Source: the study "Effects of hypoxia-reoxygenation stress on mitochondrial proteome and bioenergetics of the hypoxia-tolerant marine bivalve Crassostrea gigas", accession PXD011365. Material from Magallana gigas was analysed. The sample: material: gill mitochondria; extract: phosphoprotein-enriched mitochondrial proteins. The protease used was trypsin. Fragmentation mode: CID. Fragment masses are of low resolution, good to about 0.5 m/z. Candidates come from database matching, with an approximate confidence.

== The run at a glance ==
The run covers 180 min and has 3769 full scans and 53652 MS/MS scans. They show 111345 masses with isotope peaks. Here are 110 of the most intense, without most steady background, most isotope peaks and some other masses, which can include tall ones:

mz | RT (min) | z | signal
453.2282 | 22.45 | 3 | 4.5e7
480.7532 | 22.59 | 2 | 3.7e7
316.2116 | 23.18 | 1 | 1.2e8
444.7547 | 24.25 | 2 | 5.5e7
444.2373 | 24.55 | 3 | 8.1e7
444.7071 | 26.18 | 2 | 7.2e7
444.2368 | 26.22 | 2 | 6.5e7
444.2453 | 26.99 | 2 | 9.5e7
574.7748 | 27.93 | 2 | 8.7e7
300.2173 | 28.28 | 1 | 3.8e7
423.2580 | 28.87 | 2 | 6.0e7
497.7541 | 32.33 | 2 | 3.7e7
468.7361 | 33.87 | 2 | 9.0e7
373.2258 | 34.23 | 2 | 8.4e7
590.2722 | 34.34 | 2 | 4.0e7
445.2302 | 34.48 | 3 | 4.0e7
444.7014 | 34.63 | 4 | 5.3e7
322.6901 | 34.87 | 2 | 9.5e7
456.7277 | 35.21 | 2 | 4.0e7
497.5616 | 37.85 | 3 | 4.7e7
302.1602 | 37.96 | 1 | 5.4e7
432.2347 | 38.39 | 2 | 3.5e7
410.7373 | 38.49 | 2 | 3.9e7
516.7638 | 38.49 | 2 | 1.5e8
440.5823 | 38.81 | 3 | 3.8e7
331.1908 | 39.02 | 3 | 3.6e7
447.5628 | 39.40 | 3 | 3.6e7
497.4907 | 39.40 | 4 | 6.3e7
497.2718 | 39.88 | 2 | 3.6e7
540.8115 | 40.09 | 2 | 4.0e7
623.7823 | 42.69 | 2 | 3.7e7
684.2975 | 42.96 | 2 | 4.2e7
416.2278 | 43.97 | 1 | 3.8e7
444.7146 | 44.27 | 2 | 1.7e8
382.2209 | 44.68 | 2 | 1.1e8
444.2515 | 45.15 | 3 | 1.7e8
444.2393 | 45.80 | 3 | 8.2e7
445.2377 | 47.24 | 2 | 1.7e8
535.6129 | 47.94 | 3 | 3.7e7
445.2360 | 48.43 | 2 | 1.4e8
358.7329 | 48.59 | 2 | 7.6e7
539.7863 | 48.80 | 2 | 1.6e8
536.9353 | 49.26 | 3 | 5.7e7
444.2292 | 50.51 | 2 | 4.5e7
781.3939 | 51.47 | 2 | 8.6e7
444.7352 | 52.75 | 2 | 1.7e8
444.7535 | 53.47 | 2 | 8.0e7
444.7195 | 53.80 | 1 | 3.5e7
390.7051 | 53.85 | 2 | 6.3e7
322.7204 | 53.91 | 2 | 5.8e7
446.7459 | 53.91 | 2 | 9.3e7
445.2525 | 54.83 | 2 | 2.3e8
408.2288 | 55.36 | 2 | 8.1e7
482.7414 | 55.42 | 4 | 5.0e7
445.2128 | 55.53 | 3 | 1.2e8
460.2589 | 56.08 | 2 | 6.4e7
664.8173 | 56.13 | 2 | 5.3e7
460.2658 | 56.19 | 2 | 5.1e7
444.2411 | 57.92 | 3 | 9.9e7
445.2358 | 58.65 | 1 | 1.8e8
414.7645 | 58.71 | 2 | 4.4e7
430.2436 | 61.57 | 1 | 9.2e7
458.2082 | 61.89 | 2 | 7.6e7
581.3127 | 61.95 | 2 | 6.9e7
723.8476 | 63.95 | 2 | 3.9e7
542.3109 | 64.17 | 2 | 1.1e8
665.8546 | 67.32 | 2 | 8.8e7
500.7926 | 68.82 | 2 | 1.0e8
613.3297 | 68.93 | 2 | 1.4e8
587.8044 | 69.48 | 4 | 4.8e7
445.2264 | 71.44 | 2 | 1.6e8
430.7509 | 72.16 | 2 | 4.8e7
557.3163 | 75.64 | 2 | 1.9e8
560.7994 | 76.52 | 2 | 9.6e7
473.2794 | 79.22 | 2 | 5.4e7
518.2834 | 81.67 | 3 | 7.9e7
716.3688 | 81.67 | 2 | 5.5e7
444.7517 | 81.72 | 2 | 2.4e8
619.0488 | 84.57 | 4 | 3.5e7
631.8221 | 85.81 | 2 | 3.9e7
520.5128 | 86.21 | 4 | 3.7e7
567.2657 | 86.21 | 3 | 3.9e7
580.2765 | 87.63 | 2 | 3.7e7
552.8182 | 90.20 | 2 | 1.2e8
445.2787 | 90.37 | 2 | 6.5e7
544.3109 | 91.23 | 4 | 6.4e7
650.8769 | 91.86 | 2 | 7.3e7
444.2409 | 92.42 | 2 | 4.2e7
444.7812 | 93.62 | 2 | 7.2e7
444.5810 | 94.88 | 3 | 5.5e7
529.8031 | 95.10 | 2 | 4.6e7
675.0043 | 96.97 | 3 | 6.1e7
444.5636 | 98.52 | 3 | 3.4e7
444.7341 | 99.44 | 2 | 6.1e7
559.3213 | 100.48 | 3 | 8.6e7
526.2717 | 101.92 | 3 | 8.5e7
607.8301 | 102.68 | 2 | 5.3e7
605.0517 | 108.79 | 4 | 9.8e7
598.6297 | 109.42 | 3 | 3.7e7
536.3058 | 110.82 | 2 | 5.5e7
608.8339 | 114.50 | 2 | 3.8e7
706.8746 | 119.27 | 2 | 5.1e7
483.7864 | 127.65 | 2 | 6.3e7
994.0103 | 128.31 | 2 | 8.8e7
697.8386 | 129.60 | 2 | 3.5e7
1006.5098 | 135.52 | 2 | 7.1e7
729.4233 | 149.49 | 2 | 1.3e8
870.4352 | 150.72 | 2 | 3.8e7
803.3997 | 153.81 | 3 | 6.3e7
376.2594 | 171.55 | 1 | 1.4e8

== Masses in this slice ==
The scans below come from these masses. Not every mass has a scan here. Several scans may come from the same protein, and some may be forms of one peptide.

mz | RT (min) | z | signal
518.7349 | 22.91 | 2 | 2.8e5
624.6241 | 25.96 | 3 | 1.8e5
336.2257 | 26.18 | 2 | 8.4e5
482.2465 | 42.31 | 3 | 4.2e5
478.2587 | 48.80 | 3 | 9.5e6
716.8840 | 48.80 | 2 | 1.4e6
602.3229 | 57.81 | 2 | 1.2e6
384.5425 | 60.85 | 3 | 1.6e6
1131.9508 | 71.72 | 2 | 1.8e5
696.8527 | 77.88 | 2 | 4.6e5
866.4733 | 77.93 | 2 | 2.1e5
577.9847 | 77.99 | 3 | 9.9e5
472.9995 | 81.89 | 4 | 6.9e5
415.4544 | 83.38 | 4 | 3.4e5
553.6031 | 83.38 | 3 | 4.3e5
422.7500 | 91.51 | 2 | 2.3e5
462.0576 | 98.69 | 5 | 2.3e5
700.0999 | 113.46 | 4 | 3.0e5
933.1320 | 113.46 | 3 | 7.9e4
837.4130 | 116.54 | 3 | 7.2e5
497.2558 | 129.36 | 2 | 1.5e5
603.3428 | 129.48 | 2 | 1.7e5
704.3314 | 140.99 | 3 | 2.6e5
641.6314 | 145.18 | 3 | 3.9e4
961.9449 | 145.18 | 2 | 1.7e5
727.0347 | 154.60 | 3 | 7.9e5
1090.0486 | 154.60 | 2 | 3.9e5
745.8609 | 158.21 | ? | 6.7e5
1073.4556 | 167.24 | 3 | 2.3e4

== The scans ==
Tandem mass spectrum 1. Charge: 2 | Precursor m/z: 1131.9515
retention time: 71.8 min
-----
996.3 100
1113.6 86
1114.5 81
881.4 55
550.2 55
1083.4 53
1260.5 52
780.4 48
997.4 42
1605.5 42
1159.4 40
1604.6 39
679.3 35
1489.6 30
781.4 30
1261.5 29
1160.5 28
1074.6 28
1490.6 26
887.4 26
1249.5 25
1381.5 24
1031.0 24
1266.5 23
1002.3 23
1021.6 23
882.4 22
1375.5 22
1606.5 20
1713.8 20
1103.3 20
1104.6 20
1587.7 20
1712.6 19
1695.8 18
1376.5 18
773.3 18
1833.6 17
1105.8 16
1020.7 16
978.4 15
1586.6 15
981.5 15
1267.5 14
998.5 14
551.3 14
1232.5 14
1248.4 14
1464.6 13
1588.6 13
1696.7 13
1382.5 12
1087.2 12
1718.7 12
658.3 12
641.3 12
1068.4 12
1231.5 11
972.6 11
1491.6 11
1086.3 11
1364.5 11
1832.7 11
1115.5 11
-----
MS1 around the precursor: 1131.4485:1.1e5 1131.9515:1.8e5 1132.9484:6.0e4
Interpretation: NSVEDLDNDTYDTTETC(cam)NR isolated at M+1
Confidence: 75%
Not ruled out: NSVEDLDN(deam)DTYDTTETC(cam)NR (prob. 5%)
Fragment annotation (first sequence): 550.2 -> y4, 679.3 -> y5 +E, 780.4 -> y6 +T, 881.4 -> y7 +T, 996.3 -> y8 +D, 1159.4 -> y9 +Y, 1260.5 -> y10 +T, 1375.5 -> y11 +D, 1489.6 -> y12 +N, 1604.6 -> y13 +D, 1832.7 -> y15 +DL, 981.5 -> y16(2+) +E, 1031.0 -> y17(2+) +V, 1074.6 -> y18(2+) +S, 658.3 -> b6, 773.3 -> b7 +D, 887.4 -> b8 +N, 1002.3 -> b9 +D, 1103.3 -> b10 +T, 1266.5 -> b11 +Y, 1381.5 -> b12 +D, 1712.6 -> b15 +TTE, 978.4 -> y8-18, 641.3 -> b6-17, 1086.3 -> b10-17, 1248.4 -> b11-18, 1249.5 -> b11-17, 1364.5 -> b12-17, 1464.6 -> b13-18, 551.3 -> y4 isotope, 781.4 -> y6 isotope, 882.4 -> y7 isotope, 997.4 -> y8 isotope, 1160.5 -> y9 isotope, 1261.5 -> y10 isotope, 1267.5 -> b11 isotope, 1376.5 -> y11 isotope, 1382.5 -> b12 isotope, 1490.6 -> y12 isotope, 1605.5 -> y13 isotope, 1713.8 -> b15 isotope

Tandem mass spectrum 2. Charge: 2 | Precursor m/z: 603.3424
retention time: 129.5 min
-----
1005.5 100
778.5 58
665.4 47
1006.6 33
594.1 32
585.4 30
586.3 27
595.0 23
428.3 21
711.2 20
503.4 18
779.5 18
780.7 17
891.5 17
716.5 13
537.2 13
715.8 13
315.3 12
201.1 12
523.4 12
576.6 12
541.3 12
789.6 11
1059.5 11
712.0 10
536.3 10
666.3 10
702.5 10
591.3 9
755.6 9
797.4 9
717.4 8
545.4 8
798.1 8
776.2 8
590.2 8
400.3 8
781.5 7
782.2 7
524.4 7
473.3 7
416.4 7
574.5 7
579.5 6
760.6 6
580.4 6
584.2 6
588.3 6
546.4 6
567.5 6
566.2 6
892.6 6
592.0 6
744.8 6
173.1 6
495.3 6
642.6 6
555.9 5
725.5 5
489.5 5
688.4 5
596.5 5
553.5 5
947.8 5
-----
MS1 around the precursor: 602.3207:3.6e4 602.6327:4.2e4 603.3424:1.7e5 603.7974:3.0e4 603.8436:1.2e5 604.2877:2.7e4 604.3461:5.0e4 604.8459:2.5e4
Interpretation: TVNLIEEFIK
Confidence: 99%
Not ruled out: none in contention
Fragment annotation: 536.3 -> y4, 665.4 -> y5 +E, 778.5 -> y6 +I, 891.5 -> y7 +L, 1005.5 -> y8 +N, 503.4 -> y8(2+), 201.1 -> b2 +TV, 315.3 -> b3 +N, 428.3 -> b4 +L, 541.3 -> b5 +I, 1059.5 -> b9, 523.4 -> b5-18, 173.1 -> a2, 400.3 -> a4, 594.1 -> precursor-18(2+), 666.3 -> y5 isotope, 779.5 -> y6 isotope, 892.6 -> y7 isotope, 1006.6 -> y8 isotope

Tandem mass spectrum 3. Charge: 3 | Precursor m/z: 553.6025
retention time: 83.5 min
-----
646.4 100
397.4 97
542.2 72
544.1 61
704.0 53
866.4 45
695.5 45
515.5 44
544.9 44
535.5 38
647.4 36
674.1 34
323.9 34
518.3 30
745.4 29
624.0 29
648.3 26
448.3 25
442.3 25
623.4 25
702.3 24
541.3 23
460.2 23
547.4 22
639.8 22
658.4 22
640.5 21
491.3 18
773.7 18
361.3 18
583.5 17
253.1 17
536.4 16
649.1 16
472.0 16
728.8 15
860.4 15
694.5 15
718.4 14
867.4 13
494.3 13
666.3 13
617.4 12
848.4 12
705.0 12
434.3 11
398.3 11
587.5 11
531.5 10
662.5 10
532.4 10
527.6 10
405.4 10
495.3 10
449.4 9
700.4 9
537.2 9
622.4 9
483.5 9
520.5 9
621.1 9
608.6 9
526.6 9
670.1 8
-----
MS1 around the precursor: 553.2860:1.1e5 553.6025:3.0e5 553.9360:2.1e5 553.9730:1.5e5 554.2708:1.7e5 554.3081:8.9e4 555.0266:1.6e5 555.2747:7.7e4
Interpretation: DHQISLGDFPDMKR
Confidence: 99%
Not ruled out: none in contention
Fragment annotation: 434.3 -> y3 +MKR, 646.4 -> y5 +PD, 323.9 -> y5(2+), 397.4 -> y6(2+) +F, 483.5 -> y8(2+) +GD, 583.5 -> y10(2+) +SL, 639.8 -> y11(2+) +I, 704.0 -> y12(2+) +Q, 515.5 -> y13(3+) +H, 253.1 -> b2 +DH, 494.3 -> b4 +QI, 866.4 -> b8, 647.4 -> y5 isotope, 867.4 -> b8 isotope

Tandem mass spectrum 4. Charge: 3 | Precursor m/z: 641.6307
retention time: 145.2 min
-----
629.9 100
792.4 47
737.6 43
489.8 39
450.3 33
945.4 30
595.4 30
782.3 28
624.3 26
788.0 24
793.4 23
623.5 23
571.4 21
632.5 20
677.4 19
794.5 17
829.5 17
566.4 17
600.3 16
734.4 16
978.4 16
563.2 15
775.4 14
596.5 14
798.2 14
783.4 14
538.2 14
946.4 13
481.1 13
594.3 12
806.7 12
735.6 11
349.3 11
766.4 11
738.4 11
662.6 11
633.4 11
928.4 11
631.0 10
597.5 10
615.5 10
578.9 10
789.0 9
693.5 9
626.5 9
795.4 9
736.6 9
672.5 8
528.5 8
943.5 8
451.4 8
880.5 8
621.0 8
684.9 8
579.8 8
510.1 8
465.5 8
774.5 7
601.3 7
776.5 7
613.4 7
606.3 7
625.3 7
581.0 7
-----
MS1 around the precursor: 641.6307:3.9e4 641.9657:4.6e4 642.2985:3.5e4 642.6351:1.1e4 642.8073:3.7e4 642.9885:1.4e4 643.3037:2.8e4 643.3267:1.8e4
Interpretation: YFNIDEYWDNLTTTK
Confidence: 99%
Not ruled out: none in contention
Fragment annotation: 349.3 -> y3 +TTK, 450.3 -> y4 +T, 563.2 -> y5 +L, 677.4 -> y6 +N, 792.4 -> y7 +D, 978.4 -> y8 +W, 489.8 -> y8(2+), 571.4 -> y9(2+) +Y, 693.5 -> y11(2+) +DE, 880.5 -> y14(2+) +FNI, 538.2 -> b4, 782.3 -> b6 +DE, 945.4 -> b7 +Y, 566.4 -> b8(2+) +W, 737.6 -> b11(2+) +DNL, 788.0 -> b12(2+) +T, 829.5 -> b13-18(2+), 451.4 -> y4 isotope, 783.4 -> b6 isotope, 793.4 -> y7 isotope, 946.4 -> b7 isotope

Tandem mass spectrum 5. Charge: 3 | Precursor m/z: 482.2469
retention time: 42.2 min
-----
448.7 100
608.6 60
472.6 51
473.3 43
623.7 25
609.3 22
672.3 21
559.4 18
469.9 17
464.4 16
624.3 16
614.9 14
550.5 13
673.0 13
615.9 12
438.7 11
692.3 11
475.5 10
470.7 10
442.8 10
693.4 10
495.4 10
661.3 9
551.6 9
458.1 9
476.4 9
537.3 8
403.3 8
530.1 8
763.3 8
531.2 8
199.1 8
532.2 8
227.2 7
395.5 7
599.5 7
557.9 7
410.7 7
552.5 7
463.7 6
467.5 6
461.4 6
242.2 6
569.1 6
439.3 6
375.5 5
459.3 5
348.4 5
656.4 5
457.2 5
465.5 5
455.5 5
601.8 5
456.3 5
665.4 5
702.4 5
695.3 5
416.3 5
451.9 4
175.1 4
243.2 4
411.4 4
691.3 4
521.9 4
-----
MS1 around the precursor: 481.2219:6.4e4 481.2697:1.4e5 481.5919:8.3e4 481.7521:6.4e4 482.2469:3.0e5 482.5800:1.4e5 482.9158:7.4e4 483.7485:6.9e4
Interpretation: not identified

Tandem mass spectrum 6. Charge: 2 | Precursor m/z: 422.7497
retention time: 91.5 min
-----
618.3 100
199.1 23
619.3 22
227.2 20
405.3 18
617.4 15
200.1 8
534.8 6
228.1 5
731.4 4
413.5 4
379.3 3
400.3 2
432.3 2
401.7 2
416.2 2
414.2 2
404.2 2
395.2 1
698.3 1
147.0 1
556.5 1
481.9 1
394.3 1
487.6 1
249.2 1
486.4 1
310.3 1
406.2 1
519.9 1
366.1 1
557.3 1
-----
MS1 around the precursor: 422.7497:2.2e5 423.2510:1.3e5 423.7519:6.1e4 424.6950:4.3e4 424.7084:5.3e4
Interpretation: LLWDVAK
Confidence: 98%
Not ruled out: none in contention
Fragment annotation: 618.3 -> y5, 731.4 -> y6 +L, 227.2 -> b2 +LL, 199.1 -> a2, 619.3 -> y5 isotope

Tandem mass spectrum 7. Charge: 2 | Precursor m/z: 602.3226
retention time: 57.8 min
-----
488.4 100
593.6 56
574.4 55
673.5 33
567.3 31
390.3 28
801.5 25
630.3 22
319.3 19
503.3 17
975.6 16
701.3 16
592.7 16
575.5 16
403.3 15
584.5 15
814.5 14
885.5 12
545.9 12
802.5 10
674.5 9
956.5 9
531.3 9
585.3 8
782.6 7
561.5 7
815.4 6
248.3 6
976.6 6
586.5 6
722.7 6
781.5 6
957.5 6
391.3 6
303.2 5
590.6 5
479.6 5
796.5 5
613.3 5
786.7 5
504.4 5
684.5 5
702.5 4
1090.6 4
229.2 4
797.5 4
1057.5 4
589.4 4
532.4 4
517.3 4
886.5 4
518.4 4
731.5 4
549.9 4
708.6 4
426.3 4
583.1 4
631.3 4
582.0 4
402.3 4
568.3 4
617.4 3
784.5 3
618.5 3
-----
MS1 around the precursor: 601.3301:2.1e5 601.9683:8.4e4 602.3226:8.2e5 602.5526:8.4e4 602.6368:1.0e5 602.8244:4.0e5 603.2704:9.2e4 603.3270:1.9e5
Interpretation: LDC(pam)QVALAATK
Confidence: 90%
Not ruled out: none in contention
Fragment annotation: 248.3 -> y2 +TK, 319.3 -> y3 +A, 390.3 -> y4 +A, 503.3 -> y5 +L, 574.4 -> y6 +A, 673.5 -> y7 +V, 801.5 -> y8 +Q, 975.6 -> y9 +C(pam), 488.4 -> y9(2+), 1090.6 -> y10 +D, 545.9 -> y10(2+), 229.2 -> b2 +LD, 403.3 -> b3 +C(pam), 531.3 -> b4 +Q, 630.3 -> b5 +V, 701.3 -> b6 +A, 814.5 -> b7 +L, 885.5 -> b8 +A, 956.5 -> b9 +A, 1057.5 -> b10 +T, 784.5 -> y8-17, 613.3 -> b5-17, 796.5 -> b7-18, 593.6 -> precursor-18(2+), 391.3 -> y4 isotope, 504.4 -> y5 isotope, 532.4 -> b4 isotope, 575.5 -> y6 isotope, 631.3 -> b5 isotope, 674.5 -> y7 isotope, 702.5 -> b6 isotope, 802.5 -> y8 isotope, 815.4 -> b7 isotope, 886.5 -> b8 isotope, 976.6 -> y9 isotope

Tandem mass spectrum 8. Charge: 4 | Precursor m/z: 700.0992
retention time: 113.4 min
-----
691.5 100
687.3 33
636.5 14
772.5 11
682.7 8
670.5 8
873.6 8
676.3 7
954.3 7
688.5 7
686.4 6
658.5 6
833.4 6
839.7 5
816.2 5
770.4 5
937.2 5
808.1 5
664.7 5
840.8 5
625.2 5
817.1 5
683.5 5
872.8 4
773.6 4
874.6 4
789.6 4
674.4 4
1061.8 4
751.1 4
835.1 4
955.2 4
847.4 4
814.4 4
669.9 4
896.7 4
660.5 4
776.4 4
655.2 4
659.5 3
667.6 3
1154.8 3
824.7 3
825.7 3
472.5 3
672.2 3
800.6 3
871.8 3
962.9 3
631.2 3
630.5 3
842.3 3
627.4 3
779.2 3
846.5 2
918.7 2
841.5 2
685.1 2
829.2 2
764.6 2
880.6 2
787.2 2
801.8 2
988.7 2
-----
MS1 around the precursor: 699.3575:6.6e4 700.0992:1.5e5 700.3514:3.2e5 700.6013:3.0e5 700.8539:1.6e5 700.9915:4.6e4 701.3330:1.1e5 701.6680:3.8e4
Interpretation: EVIHPVYEEVRDDNNDTNWLVLK
Confidence: 90%
Not ruled out: none in contention
Fragment annotation: 472.5 -> y4, 658.5 -> y5 +W, 772.5 -> y6 +N, 873.6 -> y7 +T, 988.7 -> y8 +D, 636.5 -> b16-18(3+), 773.6 -> y6 isotope, 874.6 -> y7 isotope

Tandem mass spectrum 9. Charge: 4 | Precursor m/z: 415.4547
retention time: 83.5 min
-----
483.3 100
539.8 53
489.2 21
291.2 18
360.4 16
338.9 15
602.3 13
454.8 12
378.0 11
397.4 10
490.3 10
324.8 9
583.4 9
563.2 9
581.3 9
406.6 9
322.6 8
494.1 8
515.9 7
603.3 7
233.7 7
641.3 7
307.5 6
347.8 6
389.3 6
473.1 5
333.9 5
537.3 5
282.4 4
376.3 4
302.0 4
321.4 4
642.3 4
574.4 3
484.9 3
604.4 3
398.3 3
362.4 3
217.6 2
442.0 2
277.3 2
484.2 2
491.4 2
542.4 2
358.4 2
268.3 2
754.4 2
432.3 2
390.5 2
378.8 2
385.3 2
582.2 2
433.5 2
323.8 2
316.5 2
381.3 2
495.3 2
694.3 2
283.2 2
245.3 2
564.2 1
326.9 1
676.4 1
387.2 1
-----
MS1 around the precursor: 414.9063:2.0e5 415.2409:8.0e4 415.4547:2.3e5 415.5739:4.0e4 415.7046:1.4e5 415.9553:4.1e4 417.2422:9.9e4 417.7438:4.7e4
Same neutral mass as scan 3, in a different charge state and at about the same time. The peaks in common include that scan's b4, y6(2+), y8(2+) and y10(2+).
Interpretation: DHQISLGDFPDMKR
Confidence: 99%
Not ruled out: none in contention
Fragment annotation: 397.4 -> y6(2+), 454.8 -> y7(2+) +D, 483.3 -> y8(2+) +G, 322.6 -> y8(3+), 539.8 -> y9(2+) +L, 360.4 -> y9(3+), 583.4 -> y10(2+) +S, 494.1 -> b4, 581.3 -> b5 +S, 291.2 -> b5(2+), 376.3 -> b7(2+) +LG, 563.2 -> b5-18, 495.3 -> b4 isotope, 564.2 -> b5-18 isotope, 582.2 -> b5 isotope

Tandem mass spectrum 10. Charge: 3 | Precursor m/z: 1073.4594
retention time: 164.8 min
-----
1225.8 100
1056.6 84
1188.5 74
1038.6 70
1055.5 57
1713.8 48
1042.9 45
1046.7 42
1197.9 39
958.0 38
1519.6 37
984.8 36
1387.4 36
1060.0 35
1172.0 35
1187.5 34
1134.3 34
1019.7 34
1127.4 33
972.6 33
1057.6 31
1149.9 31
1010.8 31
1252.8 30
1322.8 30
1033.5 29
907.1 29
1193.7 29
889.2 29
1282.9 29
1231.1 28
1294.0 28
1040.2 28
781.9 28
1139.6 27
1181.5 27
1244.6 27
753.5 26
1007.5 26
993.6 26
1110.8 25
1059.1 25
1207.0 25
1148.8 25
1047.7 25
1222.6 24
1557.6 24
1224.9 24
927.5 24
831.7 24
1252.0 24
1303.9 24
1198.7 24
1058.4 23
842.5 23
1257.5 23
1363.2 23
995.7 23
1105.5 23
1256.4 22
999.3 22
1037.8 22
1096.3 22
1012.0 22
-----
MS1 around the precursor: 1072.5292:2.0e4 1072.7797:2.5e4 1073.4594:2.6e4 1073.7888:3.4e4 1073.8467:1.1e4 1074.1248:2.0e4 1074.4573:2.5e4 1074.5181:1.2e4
Interpretation: no peptide assigned

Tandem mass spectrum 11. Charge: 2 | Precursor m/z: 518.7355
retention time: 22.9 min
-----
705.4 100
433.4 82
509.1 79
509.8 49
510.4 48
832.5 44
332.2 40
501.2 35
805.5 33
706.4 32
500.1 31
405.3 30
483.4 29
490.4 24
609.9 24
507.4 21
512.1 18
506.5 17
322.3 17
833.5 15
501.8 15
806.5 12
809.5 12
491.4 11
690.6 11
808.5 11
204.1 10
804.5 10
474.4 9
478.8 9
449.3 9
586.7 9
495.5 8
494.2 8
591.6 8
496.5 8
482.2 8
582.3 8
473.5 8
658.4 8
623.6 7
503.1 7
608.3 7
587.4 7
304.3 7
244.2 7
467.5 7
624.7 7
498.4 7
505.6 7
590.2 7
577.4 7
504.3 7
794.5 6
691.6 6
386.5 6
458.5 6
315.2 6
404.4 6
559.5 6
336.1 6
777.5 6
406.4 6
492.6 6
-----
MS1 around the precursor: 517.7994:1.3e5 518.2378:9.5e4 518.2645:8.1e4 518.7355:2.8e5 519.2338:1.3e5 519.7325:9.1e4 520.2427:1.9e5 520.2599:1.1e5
Interpretation: GNC(cam)PTGQFR
Confidence: 99%
Not ruled out: none in contention
Fragment annotation: 322.3 -> y2 +FR, 507.4 -> y4 +GQ, 608.3 -> y5 +T, 705.4 -> y6 +P, 433.4 -> y7(2+) +C(cam), 332.2 -> b3 +GNC(cam), 587.4 -> b6 +PTG, 315.2 -> b3-17, 512.1 -> b5-18, 490.4 -> y8(2+) or y4-17, 509.8 -> precursor-18(2+), 706.4 -> y6 isotope

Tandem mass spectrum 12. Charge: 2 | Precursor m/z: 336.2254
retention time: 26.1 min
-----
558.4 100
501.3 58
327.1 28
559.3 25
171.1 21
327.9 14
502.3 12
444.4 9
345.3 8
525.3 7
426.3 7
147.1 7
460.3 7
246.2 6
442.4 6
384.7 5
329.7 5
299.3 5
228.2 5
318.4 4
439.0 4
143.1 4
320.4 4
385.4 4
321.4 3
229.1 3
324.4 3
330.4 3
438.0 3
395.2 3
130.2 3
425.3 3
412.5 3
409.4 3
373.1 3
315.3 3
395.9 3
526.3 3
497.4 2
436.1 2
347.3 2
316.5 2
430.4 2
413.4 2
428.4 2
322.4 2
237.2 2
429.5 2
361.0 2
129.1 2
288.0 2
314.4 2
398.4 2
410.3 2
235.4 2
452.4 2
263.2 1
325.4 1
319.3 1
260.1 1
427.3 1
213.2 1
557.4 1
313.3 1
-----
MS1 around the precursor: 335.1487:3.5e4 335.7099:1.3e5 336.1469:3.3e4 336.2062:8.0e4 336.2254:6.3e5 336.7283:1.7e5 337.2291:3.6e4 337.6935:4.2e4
Interpretation: LGGVVVK
Confidence: 99%
Not ruled out: none in contention
Fragment annotation: 147.1 -> y1 +K, 246.2 -> y2 +V, 345.3 -> y3 +V, 444.4 -> y4 +V, 501.3 -> y5 +G, 558.4 -> y6 +G, 171.1 -> b2 +LG, 525.3 -> b6, 143.1 -> a2, 497.4 -> a6, 502.3 -> y5 isotope, 526.3 -> b6 isotope, 559.3 -> y6 isotope

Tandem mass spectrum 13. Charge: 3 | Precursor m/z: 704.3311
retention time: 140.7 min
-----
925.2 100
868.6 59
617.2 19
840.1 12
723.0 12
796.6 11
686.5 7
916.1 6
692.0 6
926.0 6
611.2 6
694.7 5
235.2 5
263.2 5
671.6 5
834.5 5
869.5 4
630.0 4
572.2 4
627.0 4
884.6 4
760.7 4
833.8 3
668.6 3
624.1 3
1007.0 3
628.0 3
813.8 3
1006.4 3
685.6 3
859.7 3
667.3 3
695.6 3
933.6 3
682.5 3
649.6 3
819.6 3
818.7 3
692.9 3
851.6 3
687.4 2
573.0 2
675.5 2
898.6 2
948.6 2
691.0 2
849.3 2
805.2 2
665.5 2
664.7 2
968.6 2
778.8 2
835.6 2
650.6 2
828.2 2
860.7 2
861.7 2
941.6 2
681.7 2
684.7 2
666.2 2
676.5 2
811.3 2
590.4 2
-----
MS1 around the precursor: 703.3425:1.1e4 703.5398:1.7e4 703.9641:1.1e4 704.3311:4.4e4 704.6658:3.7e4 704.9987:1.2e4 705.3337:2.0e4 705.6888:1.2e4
Interpretation: VYIGSFWDNPLHFDMNR
Confidence: 99%
Not ruled out: none in contention
Fragment annotation: 723.0 -> y11(2+), 796.6 -> y12(2+) +F, 840.1 -> y13(2+) +S, 868.6 -> y14(2+) +G, 925.2 -> y15(2+) +I, 617.2 -> y15(3+), 1006.4 -> y16(2+) +Y, 263.2 -> b2 +VY, 667.3 -> b6, 968.6 -> b8 +WD, 235.2 -> a2

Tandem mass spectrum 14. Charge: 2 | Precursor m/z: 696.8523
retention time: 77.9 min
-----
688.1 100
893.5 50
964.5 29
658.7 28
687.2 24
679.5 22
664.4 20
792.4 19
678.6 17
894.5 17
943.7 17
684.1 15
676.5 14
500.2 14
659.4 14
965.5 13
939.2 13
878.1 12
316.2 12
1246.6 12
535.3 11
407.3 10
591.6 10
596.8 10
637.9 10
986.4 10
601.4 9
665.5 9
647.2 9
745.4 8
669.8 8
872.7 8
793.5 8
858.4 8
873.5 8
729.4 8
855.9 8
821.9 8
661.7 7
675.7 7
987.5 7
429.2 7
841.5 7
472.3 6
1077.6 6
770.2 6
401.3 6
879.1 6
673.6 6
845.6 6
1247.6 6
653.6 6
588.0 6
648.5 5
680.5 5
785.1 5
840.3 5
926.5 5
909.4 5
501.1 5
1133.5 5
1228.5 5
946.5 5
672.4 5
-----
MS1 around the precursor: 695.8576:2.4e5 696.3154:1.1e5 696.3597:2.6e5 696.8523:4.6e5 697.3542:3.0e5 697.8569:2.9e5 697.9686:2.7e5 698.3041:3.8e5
Interpretation: AEDLATQEQFLK
Confidence: 99%
Not ruled out: none in contention
Fragment annotation: 407.3 -> y3 +FLK, 535.3 -> y4 +Q, 664.4 -> y5 +E, 792.4 -> y6 +Q, 893.5 -> y7 +T, 964.5 -> y8 +A, 1077.6 -> y9 +L, 596.8 -> y10(2+) +D, 316.2 -> b3 +AED, 429.2 -> b4 +L, 500.2 -> b5 +A, 601.4 -> b6 +T, 729.4 -> b7 +Q, 858.4 -> b8 +E, 986.4 -> b9 +Q, 1133.5 -> b10 +F, 1246.6 -> b11 +L, 647.2 -> y5-17, 946.5 -> y8-18, 840.3 -> b8-18, 1228.5 -> b11-18, 401.3 -> a4, 472.3 -> a5, 688.1 -> precursor-18(2+), 501.1 -> b5 isotope, 665.5 -> y5 isotope, 793.5 -> y6 isotope, 894.5 -> y7 isotope, 965.5 -> y8 isotope, 987.5 -> b9 isotope, 1247.6 -> b11 isotope

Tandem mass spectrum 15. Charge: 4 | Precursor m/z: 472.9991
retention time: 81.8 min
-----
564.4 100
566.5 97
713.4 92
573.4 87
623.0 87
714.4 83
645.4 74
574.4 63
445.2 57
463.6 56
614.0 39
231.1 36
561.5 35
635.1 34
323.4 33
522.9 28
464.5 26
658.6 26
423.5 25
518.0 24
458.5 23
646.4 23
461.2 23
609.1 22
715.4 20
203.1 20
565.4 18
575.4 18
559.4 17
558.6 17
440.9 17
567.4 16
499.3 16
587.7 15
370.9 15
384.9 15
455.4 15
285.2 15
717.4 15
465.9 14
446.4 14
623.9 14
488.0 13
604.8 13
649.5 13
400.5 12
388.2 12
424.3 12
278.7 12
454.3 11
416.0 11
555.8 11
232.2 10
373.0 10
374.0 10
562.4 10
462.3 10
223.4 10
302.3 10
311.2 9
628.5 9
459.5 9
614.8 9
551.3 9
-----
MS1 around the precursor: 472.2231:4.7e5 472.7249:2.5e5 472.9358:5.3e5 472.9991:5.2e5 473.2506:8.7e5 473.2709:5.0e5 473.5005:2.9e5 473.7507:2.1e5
Interpretation: HKEPEFFE(me)SVAEGLKK
Confidence: 80%
Not ruled out: none in contention
Fragment annotation: 388.2 -> y3 +LKK, 445.2 -> y4 +G, 645.4 -> y6 +AE, 323.4 -> y6(2+), 488.0 -> y9(2+) +E(me)SV, 561.5 -> y10(2+) +F, 635.1 -> y11(2+) +F, 384.9 -> b6(2+), 573.4 -> b9(2+) +FE(me)S, 623.0 -> b10(2+) +V, 658.6 -> b11(2+) +A, 446.4 -> y4 isotope, 646.4 -> y6 isotope

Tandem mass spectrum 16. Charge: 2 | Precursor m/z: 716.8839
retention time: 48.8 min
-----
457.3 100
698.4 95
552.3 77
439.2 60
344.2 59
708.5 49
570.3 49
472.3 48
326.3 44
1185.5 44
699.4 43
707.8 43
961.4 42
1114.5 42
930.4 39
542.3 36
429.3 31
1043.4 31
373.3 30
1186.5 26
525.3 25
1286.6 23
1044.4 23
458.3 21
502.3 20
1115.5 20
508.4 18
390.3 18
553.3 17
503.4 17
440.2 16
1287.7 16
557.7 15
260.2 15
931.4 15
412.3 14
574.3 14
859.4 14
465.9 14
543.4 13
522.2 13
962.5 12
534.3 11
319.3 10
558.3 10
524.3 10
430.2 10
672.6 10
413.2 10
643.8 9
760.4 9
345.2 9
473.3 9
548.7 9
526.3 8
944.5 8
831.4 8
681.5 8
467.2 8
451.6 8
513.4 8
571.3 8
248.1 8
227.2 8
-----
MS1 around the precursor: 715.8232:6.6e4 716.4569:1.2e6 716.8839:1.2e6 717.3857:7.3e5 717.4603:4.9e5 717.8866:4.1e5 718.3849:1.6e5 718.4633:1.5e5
Compared with scan 7, this peptide measures about 229.12 Da heavier. Recurring here: scan 7's y2, y4 and y6. Moved by the same mass: scan 7's b4 to 760.4 (b6 here), b5 to 859.4 (b7 here), b6 to 930.4 (b8 here), b7 to 1043.4 (b9 here), b8 to 1114.5 (b10 here).
Interpretation: SRLDC(cam)QVALAATK
Confidence: 99%
Not ruled out: none in contention
Fragment annotation: 248.1 -> y2 +TK, 390.3 -> y4 +AA, 574.3 -> y6 +AL, 961.4 -> y9 +C(cam)QV, 472.3 -> b4, 760.4 -> b6 +C(cam)Q, 859.4 -> b7 +V, 930.4 -> b8 +A, 1043.4 -> b9 +L, 522.2 -> b9(2+), 1114.5 -> b10 +A, 557.7 -> b10(2+), 1185.5 -> b11 +A, 1286.6 -> b12 +T, 643.8 -> b12(2+), 227.2 -> b2-17, 707.8 -> precursor-18(2+), 473.3 -> b4 isotope, 931.4 -> b8 isotope, 962.5 -> y9 isotope, 1044.4 -> b9 isotope, 1115.5 -> b10 isotope, 1186.5 -> b11 isotope, 1287.7 -> b12 isotope

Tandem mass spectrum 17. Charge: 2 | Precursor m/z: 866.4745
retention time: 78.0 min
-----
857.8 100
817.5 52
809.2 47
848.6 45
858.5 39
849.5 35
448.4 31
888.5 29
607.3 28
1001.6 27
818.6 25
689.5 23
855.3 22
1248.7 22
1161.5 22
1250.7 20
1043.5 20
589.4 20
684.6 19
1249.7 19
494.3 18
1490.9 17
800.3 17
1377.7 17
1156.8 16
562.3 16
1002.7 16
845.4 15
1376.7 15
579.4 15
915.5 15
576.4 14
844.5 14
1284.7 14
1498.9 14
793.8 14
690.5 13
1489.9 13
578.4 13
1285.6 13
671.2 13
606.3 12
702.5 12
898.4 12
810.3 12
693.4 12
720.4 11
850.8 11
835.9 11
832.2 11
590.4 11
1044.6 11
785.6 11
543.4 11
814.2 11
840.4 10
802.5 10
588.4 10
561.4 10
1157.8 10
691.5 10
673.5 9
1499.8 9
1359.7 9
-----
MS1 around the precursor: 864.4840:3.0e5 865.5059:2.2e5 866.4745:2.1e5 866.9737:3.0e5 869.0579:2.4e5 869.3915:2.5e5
Interpretation: KNIQSC(cam)LAQLQTLSK
Confidence: 99%
Not ruled out: none in contention
Fragment annotation: 448.4 -> y4, 576.4 -> y5 +Q, 689.5 -> y6 +L, 817.5 -> y7 +Q, 888.5 -> y8 +A, 1001.6 -> y9 +L, 1161.5 -> y10 +C(cam), 1248.7 -> y11 +S, 1376.7 -> y12 +Q, 1489.9 -> y13 +I, 802.5 -> y14(2+) +N, 844.5 -> b7, 915.5 -> b8 +A, 1043.5 -> b9 +Q, 1156.8 -> b10 +L, 1284.7 -> b11 +Q, 1498.9 -> b13 +TL, 1359.7 -> y12-17, 898.4 -> b8-17, 543.4 -> a5, 857.8 -> precursor-18(2+), 858.5 -> precursor-17(2+), 818.6 -> y7 isotope, 1002.7 -> y9 isotope, 1044.6 -> b9 isotope, 1157.8 -> b10 isotope, 1249.7 -> y11 isotope, 1285.6 -> b11 isotope, 1499.8 -> b13 isotope

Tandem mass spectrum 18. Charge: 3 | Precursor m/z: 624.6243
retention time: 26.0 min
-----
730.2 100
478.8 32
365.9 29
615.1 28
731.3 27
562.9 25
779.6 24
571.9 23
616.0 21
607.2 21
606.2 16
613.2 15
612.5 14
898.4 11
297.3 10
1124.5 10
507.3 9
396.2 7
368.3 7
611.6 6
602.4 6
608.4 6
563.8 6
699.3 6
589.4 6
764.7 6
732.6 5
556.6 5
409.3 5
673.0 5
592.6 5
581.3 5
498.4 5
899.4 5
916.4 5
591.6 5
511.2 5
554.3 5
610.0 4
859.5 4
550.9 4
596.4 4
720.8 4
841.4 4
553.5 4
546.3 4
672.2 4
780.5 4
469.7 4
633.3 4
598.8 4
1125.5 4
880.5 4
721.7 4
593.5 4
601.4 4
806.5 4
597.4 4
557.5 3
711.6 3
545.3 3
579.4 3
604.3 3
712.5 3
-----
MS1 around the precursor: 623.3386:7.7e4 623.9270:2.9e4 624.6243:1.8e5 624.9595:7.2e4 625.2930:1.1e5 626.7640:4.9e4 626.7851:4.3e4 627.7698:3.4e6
Interpretation: EGQVDKDSGPEPSGVQDK
Confidence: 99%
Not ruled out: none in contention
Fragment annotation: 546.3 -> y5, 633.3 -> y6 +S, 365.9 -> y7(2+) +P, 478.8 -> y9(2+) +PE, 550.9 -> y11(2+) +SG, 779.6 -> y15(2+), 916.4 -> b9, 571.9 -> b11(2+) +PE, 396.2 -> b4-18, 511.2 -> b5-18, 898.4 -> b9-18, 1124.5 -> b11-18, 507.3 -> b10(2+) or y10(2+), 562.9 -> b11-18(2+) or y16(3+), 730.2 -> y7 or y14(2+), 899.4 -> b9-18 isotope

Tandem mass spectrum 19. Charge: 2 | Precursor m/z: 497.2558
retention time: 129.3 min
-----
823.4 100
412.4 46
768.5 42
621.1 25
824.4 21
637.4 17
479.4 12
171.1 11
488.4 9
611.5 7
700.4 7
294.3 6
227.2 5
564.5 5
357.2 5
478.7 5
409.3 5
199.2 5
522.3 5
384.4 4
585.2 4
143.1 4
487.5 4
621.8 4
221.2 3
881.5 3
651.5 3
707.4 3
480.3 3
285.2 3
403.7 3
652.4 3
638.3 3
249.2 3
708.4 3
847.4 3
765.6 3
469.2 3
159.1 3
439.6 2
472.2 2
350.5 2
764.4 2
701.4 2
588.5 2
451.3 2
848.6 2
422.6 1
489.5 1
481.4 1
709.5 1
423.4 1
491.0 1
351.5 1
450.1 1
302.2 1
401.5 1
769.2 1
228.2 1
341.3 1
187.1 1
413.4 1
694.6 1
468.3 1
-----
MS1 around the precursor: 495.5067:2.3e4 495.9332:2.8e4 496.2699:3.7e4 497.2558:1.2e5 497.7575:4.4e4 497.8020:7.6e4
Interpretation: GIWDLDFK
Confidence: 99%
Not ruled out: none in contention
Fragment annotation: 294.3 -> y2 +FK, 409.3 -> y3 +D, 522.3 -> y4 +L, 637.4 -> y5 +D, 823.4 -> y6 +W, 412.4 -> y6(2+), 171.1 -> b2 +GI, 357.2 -> b3 +W, 472.2 -> b4 +D, 585.2 -> b5 +L, 700.4 -> b6 +D, 847.4 -> b7 +F, 143.1 -> a2, 488.4 -> precursor-18(2+), 159.1 -> immonium W, 638.3 -> y5 isotope, 701.4 -> b6 isotope, 824.4 -> y6 isotope, 848.6 -> b7 isotope

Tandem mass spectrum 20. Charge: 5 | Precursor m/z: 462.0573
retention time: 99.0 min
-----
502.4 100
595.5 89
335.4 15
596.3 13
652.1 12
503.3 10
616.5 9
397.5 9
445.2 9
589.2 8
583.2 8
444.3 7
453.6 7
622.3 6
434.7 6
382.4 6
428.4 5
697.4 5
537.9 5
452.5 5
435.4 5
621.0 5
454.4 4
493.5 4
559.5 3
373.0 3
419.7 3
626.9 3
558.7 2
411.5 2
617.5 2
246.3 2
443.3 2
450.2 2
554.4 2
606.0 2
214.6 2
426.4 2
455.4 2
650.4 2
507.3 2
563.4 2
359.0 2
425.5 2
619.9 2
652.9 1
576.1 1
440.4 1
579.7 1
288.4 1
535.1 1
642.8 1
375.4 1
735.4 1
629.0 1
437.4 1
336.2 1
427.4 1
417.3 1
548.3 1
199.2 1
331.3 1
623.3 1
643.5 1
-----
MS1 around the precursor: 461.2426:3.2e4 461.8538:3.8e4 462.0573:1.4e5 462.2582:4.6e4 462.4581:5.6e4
Interpretation: IKLEGHDLPADLPDHLIPPSK isolated at M+1
Confidence: 80%
Not ruled out: none in contention
Fragment annotation: 428.4 -> y4, 616.5 -> y11(2+), 595.5 -> b11(2+), 397.5 -> b7(2+) or b11(3+), 502.4 -> b9(2+) or y9(2+), 589.2 -> y16(3+) or b16(3+), 652.1 -> y12(2+) or b12(2+)

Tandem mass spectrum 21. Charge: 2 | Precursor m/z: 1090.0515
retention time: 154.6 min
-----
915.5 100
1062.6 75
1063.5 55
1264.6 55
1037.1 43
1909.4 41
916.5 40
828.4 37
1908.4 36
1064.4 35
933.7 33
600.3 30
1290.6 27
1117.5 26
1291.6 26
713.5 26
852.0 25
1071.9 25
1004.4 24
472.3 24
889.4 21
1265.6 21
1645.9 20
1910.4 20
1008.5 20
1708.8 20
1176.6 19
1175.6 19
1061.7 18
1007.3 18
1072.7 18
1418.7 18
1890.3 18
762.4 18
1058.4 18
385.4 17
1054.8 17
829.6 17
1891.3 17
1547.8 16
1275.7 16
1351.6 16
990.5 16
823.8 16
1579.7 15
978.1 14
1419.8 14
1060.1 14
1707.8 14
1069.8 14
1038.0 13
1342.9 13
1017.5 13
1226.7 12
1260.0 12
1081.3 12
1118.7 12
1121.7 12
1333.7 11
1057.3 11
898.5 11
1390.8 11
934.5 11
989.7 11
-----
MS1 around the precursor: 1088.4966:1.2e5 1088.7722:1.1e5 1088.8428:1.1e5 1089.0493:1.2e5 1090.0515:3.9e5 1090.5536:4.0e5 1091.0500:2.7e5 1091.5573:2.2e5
Interpretation: LFELEEQDLFSDLQSLPR
Confidence: 99%
Not ruled out: none in contention
Fragment annotation: 472.3 -> y4, 600.3 -> y5 +Q, 713.5 -> y6 +L, 828.4 -> y7 +D, 915.5 -> y8 +S, 1062.6 -> y9 +F, 1175.6 -> y10 +L, 1290.6 -> y11 +D, 1418.7 -> y12 +Q, 1547.8 -> y13 +E, 889.4 -> b7, 1004.4 -> b8 +D, 1117.5 -> b9 +L, 1264.6 -> b10 +F, 1351.6 -> b11 +S, 1579.7 -> b13 +DL, 1707.8 -> b14 +Q, 898.5 -> y8-17, 1333.7 -> b11-18, 1081.3 -> precursor-18(2+), 829.6 -> y7 isotope, 916.5 -> y8 isotope, 1063.5 -> y9 isotope, 1118.7 -> b9 isotope, 1265.6 -> b10 isotope, 1291.6 -> y11 isotope, 1419.8 -> y12 isotope

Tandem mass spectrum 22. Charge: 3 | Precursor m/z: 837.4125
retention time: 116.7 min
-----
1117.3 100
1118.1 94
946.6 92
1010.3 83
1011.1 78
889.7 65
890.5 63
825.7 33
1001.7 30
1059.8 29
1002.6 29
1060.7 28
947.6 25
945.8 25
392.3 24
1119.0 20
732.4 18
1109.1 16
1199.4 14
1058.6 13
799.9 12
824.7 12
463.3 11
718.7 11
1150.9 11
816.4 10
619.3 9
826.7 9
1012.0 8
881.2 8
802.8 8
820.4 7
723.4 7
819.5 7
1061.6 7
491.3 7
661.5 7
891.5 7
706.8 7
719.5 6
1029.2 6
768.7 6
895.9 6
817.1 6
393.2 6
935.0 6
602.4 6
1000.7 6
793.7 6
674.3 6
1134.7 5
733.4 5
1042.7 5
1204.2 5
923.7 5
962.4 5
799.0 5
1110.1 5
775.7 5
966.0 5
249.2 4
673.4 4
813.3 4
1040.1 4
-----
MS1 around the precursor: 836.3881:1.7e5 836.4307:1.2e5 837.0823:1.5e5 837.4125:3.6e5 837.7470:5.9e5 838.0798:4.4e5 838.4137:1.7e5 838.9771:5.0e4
Interpretation: LYDVQIENVDLQ(deam)LENNYRDR
Confidence: 40%
Not ruled out: LYDVQIENVDLQLEN(deam)NYRDR (prob. 40%); LYDVQIENVDLQLENN(deam)YRDR (prob. 15%)
Fragment annotation (first sequence): 723.4 -> y5, 661.5 -> y10(2+), 718.7 -> y11(2+) +D, 768.7 -> y12(2+) +V, 825.7 -> y13(2+) +N, 889.7 -> y14(2+) +E, 946.6 -> y15(2+) +I, 1010.3 -> y16(2+) +Q, 1059.8 -> y17(2+) +V, 1117.3 -> y18(2+) +D, 1199.4 -> y19(2+) +Y, 799.9 -> y19(3+), 392.3 -> b3 +LYD, 491.3 -> b4 +V, 619.3 -> b5 +Q, 732.4 -> b6 +I, 819.5 -> y6-18, 820.4 -> y6-17, 816.4 -> y13-18(2+), 249.2 -> a2, 463.3 -> a4, 393.2 -> b3 isotope, 733.4 -> b6 isotope

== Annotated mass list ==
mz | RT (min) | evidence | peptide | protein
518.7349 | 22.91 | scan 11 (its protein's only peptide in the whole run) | GNC(cam)PTGQFR | Uncharacterized protein (A0A8W8KGN7) (rests on one peptide)
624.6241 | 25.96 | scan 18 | EGQVDKDSGPEPSGVQDK | RalA-binding protein 1 (K1PTH5)
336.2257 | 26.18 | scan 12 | LGGVVVK | BPL/LPL catalytic domain-containing protein (A0A8W8IR56)
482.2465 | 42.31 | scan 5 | unknown | -
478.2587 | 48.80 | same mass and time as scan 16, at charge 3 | SRLDC(cam)QVALAATK | ATP synthase subunit b (A0A8W8J0D1)
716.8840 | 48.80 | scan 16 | SRLDC(cam)QVALAATK | ATP synthase subunit b (A0A8W8J0D1)
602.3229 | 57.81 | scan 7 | LDC(pam)QVALAATK | ATP synthase subunit b (A0A8W8J0D1)
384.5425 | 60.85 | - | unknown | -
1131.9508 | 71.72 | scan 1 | NSVEDLDNDTYDTTETC(cam)NR isolated at M+1 (uncertain) | glutaminase (A0A8W8NHI5), if the peptide is right
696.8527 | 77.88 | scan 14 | AEDLATQEQFLK | Uncharacterized protein (A0A8W8IVQ2)
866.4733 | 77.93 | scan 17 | KNIQSC(cam)LAQLQTLSK | ATP synthase subunit b (A0A8W8J0D1)
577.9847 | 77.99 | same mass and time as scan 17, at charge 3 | KNIQSC(cam)LAQLQTLSK | ATP synthase subunit b (A0A8W8J0D1)
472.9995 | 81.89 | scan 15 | HKEPEFFE(me)SVAEGLKK (uncertain) | EH domain-containing protein 1 (K1PWB9), if the peptide is right
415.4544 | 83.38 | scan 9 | DHQISLGDFPDMKR | EH domain-containing protein 1 (K1PWB9)
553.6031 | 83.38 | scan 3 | DHQISLGDFPDMKR | EH domain-containing protein 1 (K1PWB9)
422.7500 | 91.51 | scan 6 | LLWDVAK | Uncharacterized protein (A0A8W8IVQ2)
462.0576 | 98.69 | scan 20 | IKLEGHDLPADLPDHLIPPSK isolated at M+1 (uncertain) | EH domain-containing protein 1 (K1PWB9), if the peptide is right
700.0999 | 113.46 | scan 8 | EVIHPVYEEVRDDNNDTNWLVLK | Coactosin-like protein (K1R8Q5)
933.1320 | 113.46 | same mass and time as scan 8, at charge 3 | EVIHPVYEEVRDDNNDTNWLVLK | Coactosin-like protein (K1R8Q5)
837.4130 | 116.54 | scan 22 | LYDVQIENVDLQ(deam)LENNYRDR (site uncertain) | ATP synthase subunit b (A0A8W8J0D1)
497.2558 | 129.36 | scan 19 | GIWDLDFK | Uncharacterized protein (A0A8W8IVQ2)
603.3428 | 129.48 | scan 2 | TVNLIEEFIK | BPL/LPL catalytic domain-containing protein (A0A8W8IR56)
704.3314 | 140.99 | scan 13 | VYIGSFWDNPLHFDMNR | EH domain-containing protein 1 (K1PWB9)
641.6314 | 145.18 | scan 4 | YFNIDEYWDNLTTTK | BPL/LPL catalytic domain-containing protein (A0A8W8IR56)
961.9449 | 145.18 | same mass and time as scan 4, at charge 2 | YFNIDEYWDNLTTTK | BPL/LPL catalytic domain-containing protein (A0A8W8IR56)
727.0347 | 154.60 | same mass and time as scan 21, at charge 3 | LFELEEQDLFSDLQSLPR | EH domain-containing protein 1 (K1PWB9)
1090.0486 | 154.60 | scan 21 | LFELEEQDLFSDLQSLPR | EH domain-containing protein 1 (K1PWB9)
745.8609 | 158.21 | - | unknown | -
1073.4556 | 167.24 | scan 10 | unknown | -

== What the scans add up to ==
- Scans 2, 4 and 12: 3 peptides of BPL/LPL catalytic domain-containing protein (A0A8W8IR56, Magallana gigas). These scans cover residues 582-596, 712-718 and 772-781 of its 859 residues.
- Scans 3, 9, 13 and 21: 3 peptides of EH domain-containing protein 1 (CGI_10005813, K1PWB9, Magallana gigas). These scans cover residues 252-268, 270-287 and 345-358 of its 536 residues. Scans 15 and 20 may belong here too.
- Scans 6, 14 and 19: 3 peptides of Uncharacterized protein (A0A8W8IVQ2, Magallana gigas). These scans cover residues 211-218, 336-347 and 406-412 of its 487 residues.
- Scans 7, 16, 17 and 22: 4 peptides of ATP synthase subunit b (A0A8W8J0D1, Magallana gigas). These scans cover residues 302-321, 331-343 and 370-384 of its 388 residues.